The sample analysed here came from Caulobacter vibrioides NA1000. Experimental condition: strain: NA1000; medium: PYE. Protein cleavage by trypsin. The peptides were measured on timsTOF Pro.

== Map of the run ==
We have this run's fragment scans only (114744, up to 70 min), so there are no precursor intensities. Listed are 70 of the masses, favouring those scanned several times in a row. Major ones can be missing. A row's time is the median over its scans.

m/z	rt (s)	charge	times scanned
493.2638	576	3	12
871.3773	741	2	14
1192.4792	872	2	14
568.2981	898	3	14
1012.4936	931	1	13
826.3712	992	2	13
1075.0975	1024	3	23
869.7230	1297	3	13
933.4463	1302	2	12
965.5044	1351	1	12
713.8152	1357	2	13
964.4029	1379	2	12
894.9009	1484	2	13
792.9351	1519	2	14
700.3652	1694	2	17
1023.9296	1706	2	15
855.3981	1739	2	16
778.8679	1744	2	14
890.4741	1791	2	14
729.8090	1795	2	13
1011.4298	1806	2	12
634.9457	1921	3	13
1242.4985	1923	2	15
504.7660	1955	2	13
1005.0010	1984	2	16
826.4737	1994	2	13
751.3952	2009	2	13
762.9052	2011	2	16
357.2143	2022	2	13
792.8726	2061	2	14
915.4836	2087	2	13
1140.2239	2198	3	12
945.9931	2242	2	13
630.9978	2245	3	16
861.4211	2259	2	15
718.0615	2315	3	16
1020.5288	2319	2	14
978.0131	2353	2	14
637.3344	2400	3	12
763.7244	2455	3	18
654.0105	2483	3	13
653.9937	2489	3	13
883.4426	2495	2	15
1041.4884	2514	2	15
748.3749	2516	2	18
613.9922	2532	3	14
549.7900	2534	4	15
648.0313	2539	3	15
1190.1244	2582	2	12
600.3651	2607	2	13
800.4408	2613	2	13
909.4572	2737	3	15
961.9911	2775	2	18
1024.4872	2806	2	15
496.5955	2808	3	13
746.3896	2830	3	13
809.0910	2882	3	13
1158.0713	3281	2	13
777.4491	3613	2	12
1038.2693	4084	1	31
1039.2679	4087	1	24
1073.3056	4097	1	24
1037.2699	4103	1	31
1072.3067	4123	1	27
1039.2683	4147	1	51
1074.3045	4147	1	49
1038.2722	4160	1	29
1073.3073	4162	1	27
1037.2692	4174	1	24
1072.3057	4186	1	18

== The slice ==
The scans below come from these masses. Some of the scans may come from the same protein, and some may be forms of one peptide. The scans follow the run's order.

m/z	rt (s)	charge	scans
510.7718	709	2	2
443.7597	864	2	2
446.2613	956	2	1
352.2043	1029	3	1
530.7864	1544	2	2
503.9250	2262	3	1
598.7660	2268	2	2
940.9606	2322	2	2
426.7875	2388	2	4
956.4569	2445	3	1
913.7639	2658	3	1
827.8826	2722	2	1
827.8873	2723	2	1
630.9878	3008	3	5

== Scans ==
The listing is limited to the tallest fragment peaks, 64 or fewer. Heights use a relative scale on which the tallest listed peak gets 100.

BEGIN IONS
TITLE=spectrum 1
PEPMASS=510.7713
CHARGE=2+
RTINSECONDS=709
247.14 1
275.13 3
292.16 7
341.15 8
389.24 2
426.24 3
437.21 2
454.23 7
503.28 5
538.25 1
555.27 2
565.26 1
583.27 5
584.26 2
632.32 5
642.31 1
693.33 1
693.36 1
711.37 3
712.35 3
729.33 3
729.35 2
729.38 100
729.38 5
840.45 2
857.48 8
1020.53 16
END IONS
Leading candidate: YKPENLEK
Confidence: confident
Protein: Bifunctional protein PutA (putA, A0A0H3C5Q1)
Assignments: 729.38 (y6), 1020.53 (prec), 857.48 (y7), 341.15 (int PEN), 454.23 (int PENL), 292.16 (b2), 583.27 (int PENLE), 632.32 (y5), 503.28 (y4), 711.37 (y6-H2O), 712.35 (y6-NH3), 275.13 (b2-NH3), 840.45 (y7-NH3), 389.24 (y3)

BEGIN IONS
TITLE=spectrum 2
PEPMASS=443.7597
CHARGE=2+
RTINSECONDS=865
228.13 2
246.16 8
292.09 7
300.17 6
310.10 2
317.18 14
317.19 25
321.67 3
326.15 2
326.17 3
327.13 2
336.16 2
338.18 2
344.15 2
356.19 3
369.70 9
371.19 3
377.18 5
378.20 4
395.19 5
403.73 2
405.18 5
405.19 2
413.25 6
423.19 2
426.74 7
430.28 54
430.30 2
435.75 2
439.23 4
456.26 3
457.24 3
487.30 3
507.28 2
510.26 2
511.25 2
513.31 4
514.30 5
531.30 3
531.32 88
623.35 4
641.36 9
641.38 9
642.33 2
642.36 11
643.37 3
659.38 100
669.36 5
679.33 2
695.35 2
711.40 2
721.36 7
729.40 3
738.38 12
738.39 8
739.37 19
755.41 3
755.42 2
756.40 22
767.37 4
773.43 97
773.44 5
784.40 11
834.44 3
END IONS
Leading candidate: INQTLAAR
Confidence: confident
Protein: Bifunctional protein PutA (putA, A0A0H3C5Q1)
Assignments: 659.38 (y6), 773.43 (y7), 531.32 (y5), 430.28 (y4), 317.19 (y3), 756.40 (y7-NH3), 642.36 (y6-NH3), 641.36 (b6), 641.38 (y6-H2O), 246.16 (y2), 413.25 (y4-NH3), 300.17 (y3-NH3), 514.30 (y5-NH3), 439.23 (b4-H2O), 623.35 (b6-H2O), 513.31 (y5-H2O), 356.19 (b3), 457.24 (b4), 755.41 (y7-H2O), 326.15 (int NQT-H2O), 344.15 (int NQT), 228.13 (b2), 338.18 (b3-H2O)

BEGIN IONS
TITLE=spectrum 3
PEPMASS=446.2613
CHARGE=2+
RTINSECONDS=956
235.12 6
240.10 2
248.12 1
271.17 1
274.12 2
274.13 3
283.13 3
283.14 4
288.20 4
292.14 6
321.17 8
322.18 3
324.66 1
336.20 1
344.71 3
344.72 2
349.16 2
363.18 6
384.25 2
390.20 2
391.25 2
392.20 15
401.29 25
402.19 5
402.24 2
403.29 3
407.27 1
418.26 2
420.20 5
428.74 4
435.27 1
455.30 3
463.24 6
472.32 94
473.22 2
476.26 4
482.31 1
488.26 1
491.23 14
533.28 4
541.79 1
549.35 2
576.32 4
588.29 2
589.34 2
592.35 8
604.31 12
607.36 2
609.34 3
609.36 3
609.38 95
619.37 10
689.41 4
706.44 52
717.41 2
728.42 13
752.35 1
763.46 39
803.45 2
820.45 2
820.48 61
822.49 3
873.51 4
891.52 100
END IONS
Leading candidate: AGGPHALLR
Confidence: confident
Protein: Bifunctional protein PutA (putA, A0A0H3C5Q1)
Assignments: 891.52 (prec), 609.38 (y5), 472.32 (y4), 820.48 (y8), 706.44 (y6), 763.46 (y7), 401.29 (y3), 392.20 (a5), 491.23 (b6), 604.31 (b7), 592.35 (y5-NH3), 363.18 (int GPHA), 235.12 (int PH), 292.14 (int GPH), 463.24 (a6), 402.19 (b5-H2O), 420.20 (b5), 283.14 (b4), 689.41 (y6-NH3), 288.20 (y2), 576.32 (a7), 455.30 (y4-NH3), 322.18 (int HAL), 803.45 (y8-NH3), 717.41 (b8), 349.16 (int GGPH), 473.22 (b6-H2O), 435.27 (int HALL), 271.17 (y2-NH3)

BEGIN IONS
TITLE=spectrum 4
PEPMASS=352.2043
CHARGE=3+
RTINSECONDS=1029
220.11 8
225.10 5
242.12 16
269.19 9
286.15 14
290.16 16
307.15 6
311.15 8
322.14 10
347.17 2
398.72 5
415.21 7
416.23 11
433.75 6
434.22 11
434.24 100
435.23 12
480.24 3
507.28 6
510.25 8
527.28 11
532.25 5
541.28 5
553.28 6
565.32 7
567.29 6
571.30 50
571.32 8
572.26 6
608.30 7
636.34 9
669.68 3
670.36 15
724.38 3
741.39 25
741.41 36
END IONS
Leading candidate: SIIAVHSTAR
Confidence: probable
Protein: Glutamate dehydrogenase/leucine dehydrogenase (CCNA_02164, A0A0H3CBC2)
Assignments: 434.24 (y4), 571.30 (y5), 741.39 (y7), 670.36 (y6), 286.15 (y5(2+)), 553.28 (y5-H2O), 225.10 (int HS), 724.38 (y7-NH3)

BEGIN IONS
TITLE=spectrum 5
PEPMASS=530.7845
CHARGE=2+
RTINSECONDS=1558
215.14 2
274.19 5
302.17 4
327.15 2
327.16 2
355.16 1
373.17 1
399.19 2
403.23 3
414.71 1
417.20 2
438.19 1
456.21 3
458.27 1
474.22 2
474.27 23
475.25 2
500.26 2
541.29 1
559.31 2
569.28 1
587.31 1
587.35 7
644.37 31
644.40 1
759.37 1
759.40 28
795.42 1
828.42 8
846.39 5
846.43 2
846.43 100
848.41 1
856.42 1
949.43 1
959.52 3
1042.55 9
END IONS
Leading candidate: TLSDGIAEVR
Confidence: confident
Protein: Bifunctional protein PutA (putA, A0A0H3C5Q1)
Assignments: 846.43 (y8), 644.37 (y6), 759.40 (y7), 474.27 (y4), 828.42 (y8-H2O), 587.35 (y5), 274.19 (y2), 302.17 (b3), 959.52 (y9), 403.23 (y3), 456.21 (b5-H2O), 215.14 (b2), 474.22 (b5), 399.19 (b4-H2O), 559.31 (a6), 417.20 (b4), 569.28 (b6-H2O), 587.31 (b6), 373.17 (int LSDG)

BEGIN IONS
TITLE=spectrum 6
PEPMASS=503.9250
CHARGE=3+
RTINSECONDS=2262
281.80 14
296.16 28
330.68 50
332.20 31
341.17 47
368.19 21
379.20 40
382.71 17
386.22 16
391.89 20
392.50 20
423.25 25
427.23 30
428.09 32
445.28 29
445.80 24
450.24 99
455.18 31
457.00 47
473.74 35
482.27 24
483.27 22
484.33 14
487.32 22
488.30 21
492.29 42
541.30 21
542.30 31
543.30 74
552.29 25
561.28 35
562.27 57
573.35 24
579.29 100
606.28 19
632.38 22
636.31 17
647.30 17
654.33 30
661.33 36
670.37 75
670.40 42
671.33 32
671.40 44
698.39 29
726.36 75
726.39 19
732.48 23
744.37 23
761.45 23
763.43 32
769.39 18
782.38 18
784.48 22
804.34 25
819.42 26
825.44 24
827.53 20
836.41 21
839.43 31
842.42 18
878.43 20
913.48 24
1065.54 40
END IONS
Leading candidate: SQKTPELFEAFGR
Confidence: confident
Protein: Glutamate dehydrogenase/leucine dehydrogenase (CCNA_02164, A0A0H3CBC2)
Assignments: 579.29 (y5), 450.24 (y4), 726.36 (y6), 562.27 (y5-NH3), 379.20 (y3), 1065.54 (y9), 561.28 (y5-H2O), 671.33 (b6), 542.30 (b5), 839.43 (y7), 427.23 (b4-H2O), 913.48 (b8-H2O)

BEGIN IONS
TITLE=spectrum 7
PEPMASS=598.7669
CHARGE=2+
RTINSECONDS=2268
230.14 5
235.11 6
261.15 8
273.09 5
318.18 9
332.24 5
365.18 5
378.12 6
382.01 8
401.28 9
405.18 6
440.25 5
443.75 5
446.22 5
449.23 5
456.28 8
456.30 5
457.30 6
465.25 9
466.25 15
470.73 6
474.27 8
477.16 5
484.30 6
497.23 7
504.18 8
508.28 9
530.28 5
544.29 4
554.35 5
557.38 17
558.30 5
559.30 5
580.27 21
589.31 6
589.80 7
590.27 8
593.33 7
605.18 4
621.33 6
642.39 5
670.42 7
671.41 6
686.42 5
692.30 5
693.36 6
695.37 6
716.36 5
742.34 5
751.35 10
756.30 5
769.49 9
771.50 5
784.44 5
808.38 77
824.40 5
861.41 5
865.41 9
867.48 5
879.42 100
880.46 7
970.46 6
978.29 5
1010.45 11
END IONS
Leading candidate: N(deam)AMADLDFGGGK
Confidence: probable
Protein: Glutamate dehydrogenase/leucine dehydrogenase (CCNA_02164, A0A0H3CBC2)
Assignments: 879.42 (y9), 808.38 (y8), 580.27 (y6), 1010.45 (y10), 318.18 (y4), 465.25 (y5), 504.18 (b5), 261.15 (y3), 497.23 (y10-NH3(2+)), 693.36 (y7), 861.41 (y9-H2O)

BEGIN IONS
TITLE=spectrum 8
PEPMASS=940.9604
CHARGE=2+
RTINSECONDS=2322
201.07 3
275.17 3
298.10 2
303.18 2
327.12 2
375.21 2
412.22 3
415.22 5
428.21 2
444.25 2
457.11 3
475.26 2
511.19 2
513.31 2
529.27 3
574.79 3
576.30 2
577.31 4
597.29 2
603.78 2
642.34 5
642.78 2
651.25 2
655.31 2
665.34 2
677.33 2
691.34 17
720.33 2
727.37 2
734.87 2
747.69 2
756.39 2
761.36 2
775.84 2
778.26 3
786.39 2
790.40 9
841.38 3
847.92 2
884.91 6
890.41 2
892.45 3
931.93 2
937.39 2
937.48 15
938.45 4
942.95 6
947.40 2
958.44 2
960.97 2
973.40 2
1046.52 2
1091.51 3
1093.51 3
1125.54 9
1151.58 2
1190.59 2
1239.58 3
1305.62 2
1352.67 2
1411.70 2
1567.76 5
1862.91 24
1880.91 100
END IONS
Leading candidate: IAETGGLNGMFVDTTAQR
Confidence: confident
Protein: Bifunctional protein PutA (putA, A0A0H3C5Q1)
Assignments: 1880.91 (prec), 691.34 (y6), 937.48 (y8), 790.40 (y7), 1125.54 (y10), 415.22 (b4), 642.34 (b7), 1567.76 (y15), 1239.58 (y11), 529.27 (b6), 1091.51 (b11), 475.26 (y4), 576.30 (y5), 1190.59 (b12), 756.39 (b8), 1352.67 (y12), 303.18 (y2), 1305.62 (b13)

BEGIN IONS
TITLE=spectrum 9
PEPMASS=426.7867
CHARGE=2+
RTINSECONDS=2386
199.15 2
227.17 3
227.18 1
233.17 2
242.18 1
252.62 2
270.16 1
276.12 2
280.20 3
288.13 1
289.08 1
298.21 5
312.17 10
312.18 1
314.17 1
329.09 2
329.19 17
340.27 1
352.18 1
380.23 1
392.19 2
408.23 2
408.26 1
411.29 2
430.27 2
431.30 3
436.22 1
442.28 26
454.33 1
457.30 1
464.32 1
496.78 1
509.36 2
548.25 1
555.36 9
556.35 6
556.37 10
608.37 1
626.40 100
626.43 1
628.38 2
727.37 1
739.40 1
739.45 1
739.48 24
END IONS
Leading candidate: LLALLPGR
Confidence: likely
Alternative assignments: LLALIPGR (unlikely)
These differ only by I and L, which have the same mass.
Protein: Bifunctional protein PutA (putA, A0A0H3C5Q1)
Assignments (best match): 626.40 (y6), 442.28 (y4), 739.48 (y7), 329.19 (y3), 312.17 (y3-NH3), 555.36 (y5), 298.21 (b3), 280.20 (b3-H2O), 411.29 (b4), 227.18 (b2)

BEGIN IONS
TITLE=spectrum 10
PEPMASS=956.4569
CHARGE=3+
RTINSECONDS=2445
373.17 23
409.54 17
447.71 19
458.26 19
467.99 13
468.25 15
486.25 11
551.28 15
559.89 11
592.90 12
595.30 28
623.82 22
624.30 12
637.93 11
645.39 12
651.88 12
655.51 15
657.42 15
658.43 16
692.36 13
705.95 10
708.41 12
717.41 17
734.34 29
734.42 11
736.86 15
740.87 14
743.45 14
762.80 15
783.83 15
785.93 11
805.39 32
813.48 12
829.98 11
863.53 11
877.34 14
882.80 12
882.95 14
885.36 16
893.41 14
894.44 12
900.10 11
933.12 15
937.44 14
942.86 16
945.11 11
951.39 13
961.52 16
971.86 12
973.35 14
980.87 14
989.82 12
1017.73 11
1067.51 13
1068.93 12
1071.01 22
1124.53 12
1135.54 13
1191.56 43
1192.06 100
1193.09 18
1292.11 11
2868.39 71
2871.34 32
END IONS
Leading candidate: AVDSLGGQYWTAEDVGVSPSDLESTRK
Confidence: possible
Protein: Glutamate dehydrogenase/leucine dehydrogenase (CCNA_02164, A0A0H3CBC2), if the peptide is right
Assignments: 1192.06 (y22(2+)+i), 1191.56 (y22(2+)), 373.17 (b4), 458.26 (a5), 736.86 (y14-NH3(2+)), 551.28 (y10-H2O(2+)), 468.25 (y8(2+)), 486.25 (b5)

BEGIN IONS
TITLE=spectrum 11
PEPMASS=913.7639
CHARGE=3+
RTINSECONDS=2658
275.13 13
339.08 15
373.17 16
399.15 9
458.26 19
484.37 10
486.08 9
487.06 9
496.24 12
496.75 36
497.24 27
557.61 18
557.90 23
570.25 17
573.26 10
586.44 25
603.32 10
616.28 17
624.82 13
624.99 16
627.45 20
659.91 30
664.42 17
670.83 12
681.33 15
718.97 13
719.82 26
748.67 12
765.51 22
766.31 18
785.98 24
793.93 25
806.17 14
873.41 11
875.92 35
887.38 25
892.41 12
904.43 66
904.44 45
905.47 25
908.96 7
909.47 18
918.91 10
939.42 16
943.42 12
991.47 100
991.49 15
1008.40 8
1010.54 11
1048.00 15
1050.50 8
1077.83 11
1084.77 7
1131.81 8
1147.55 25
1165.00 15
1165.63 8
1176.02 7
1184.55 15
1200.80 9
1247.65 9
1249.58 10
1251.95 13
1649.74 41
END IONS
Leading candidate: AVDSLGGQYWTAEDVGVSPSDLESTR
Confidence: probable
Protein: Glutamate dehydrogenase/leucine dehydrogenase (CCNA_02164, A0A0H3CBC2)
Assignments: 991.47 (y9), 904.44 (y8), 1649.74 (b16), 1147.55 (y11), 373.17 (b4), 681.33 (y13(2+)), 496.24 (y9(2+)), 873.41 (b9-H2O), 1249.58 (b12)

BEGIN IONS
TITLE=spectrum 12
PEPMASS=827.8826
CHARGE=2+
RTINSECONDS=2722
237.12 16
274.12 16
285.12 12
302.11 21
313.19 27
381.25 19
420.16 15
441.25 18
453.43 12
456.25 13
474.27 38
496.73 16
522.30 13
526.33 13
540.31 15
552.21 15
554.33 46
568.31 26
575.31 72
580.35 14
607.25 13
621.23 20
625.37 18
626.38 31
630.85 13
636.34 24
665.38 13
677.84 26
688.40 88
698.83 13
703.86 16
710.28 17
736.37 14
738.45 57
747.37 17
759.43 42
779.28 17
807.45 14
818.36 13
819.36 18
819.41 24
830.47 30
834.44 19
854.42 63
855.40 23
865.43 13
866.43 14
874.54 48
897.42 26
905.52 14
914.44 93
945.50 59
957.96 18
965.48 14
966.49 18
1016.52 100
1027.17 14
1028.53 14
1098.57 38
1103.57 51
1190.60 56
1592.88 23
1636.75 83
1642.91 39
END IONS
Leading candidate: WDYSSADAALTDALR
Confidence: confident
Protein: Glutamate dehydrogenase/leucine dehydrogenase (CCNA_02164, A0A0H3CBC2)
Assignments: 1016.52 (y10), 688.40 (y6), 575.31 (y5), 945.50 (y9), 1190.60 (y12), 1103.57 (y11), 759.43 (y7), 474.27 (y4), 830.47 (y8), 302.11 (b2), 621.23 (b5-H2O), 710.28 (b6), 274.12 (a2), 552.21 (b4)

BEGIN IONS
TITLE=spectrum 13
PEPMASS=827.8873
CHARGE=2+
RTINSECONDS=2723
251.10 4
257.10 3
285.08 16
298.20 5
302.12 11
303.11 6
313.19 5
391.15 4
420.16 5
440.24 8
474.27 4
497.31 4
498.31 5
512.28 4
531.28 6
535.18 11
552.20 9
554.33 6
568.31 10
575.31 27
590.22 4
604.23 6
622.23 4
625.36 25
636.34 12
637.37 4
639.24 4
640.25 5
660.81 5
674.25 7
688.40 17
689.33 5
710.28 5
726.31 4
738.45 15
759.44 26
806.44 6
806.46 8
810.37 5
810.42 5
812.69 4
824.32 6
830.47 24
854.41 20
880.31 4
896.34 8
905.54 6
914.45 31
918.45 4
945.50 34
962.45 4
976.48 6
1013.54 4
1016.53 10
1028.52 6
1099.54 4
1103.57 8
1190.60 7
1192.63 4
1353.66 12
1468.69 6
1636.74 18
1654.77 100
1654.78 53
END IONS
Same precursor as scan 12 and at about the same time. The peaks in common include scan 12's y5, y6, y7, y8, y9, y10, y11 and y12.
Leading candidate: WDYSSADAALTDALR
Confidence: confident
Protein: Glutamate dehydrogenase/leucine dehydrogenase (CCNA_02164, A0A0H3CBC2)
Assignments: 1654.77 (prec), 945.50 (y9), 575.31 (y5), 759.44 (y7), 830.47 (y8), 688.40 (y6), 1353.66 (y13), 302.12 (b2), 1016.53 (y10), 552.20 (b4), 896.34 (b8), 1103.57 (y11), 1190.60 (y12), 1468.69 (y14), 710.28 (b6), 639.24 (b5), 474.27 (y4)

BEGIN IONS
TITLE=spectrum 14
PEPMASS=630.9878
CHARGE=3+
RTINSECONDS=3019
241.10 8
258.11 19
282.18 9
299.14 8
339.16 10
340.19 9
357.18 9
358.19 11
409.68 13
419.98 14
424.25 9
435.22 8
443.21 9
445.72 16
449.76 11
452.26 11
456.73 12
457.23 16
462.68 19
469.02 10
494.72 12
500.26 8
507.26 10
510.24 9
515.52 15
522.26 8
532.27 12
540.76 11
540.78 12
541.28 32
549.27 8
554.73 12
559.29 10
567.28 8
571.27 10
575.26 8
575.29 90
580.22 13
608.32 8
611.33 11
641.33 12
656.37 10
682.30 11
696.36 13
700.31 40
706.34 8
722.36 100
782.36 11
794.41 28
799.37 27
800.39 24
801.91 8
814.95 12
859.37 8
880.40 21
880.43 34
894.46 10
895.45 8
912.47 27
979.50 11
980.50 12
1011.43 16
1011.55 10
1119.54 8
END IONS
Leading candidate: EQVIDDVIVSAFGSAGQR
Confidence: probable
Protein: Bifunctional protein PutA (putA, A0A0H3C5Q1)
Assignments: 722.36 (y7), 575.29 (y6), 700.31 (b6), 880.43 (y9), 799.37 (b7), 912.47 (b8), 258.11 (b2), 980.50 (y10+i), 682.30 (b6-H2O), 782.36 (b7-NH3), 452.26 (b4-H2O), 979.50 (y10), 339.16 (b3-H2O), 894.46 (b8-H2O), 1011.55 (b9), 357.18 (b3), 443.21 (int VIDD), 567.28 (b5-H2O), 895.45 (b8-NH3), 500.26 (y5-H2O)

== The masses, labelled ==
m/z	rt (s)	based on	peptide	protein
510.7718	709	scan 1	YKPENLEK	putA
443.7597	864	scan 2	INQTLAAR	putA
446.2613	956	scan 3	AGGPHALLR	putA
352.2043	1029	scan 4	SIIAVHSTAR	Glutamate dehydrogenase/leucine dehydrogenase (A0A0H3CBC2)
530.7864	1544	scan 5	TLSDGIAEVR	putA
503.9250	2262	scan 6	SQKTPELFEAFGR	Glutamate dehydrogenase/leucine dehydrogenase (A0A0H3CBC2)
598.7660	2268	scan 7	N(deam)AMADLDFGGGK	Glutamate dehydrogenase/leucine dehydrogenase (A0A0H3CBC2)
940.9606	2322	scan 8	IAETGGLNGMFVDTTAQR	putA
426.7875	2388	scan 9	LLALLPGR (I or L uncertain)	putA
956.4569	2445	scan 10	AVDSLGGQYWTAEDVGVSPSDLESTRK (uncertain)	Glutamate dehydrogenase/leucine dehydrogenase (A0A0H3CBC2), if the peptide is right
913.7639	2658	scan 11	AVDSLGGQYWTAEDVGVSPSDLESTR	Glutamate dehydrogenase/leucine dehydrogenase (A0A0H3CBC2)
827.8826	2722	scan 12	WDYSSADAALTDALR	Glutamate dehydrogenase/leucine dehydrogenase (A0A0H3CBC2)
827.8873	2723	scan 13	WDYSSADAALTDALR	Glutamate dehydrogenase/leucine dehydrogenase (A0A0H3CBC2)
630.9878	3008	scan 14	EQVIDDVIVSAFGSAGQR	putA

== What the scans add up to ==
- Scans 1, 2, 3, 5, 8, 9 and 14: 7 peptides of Bifunctional protein PutA (putA, A0A0H3C5Q1). These scans cover residues 631-640, 736-743, 772-779, 787-822, 927-934 and 998-1006 of its 1029 residues.
- Scans 4, 6, 7, 11, 12 and 13: 5 peptides of Glutamate dehydrogenase/leucine dehydrogenase (CCNA_02164, A0A0H3CBC2). These scans cover residues 27-36, 46-60, 69-80 and 89-127 of its 353 residues. Scan 10 may belong here too.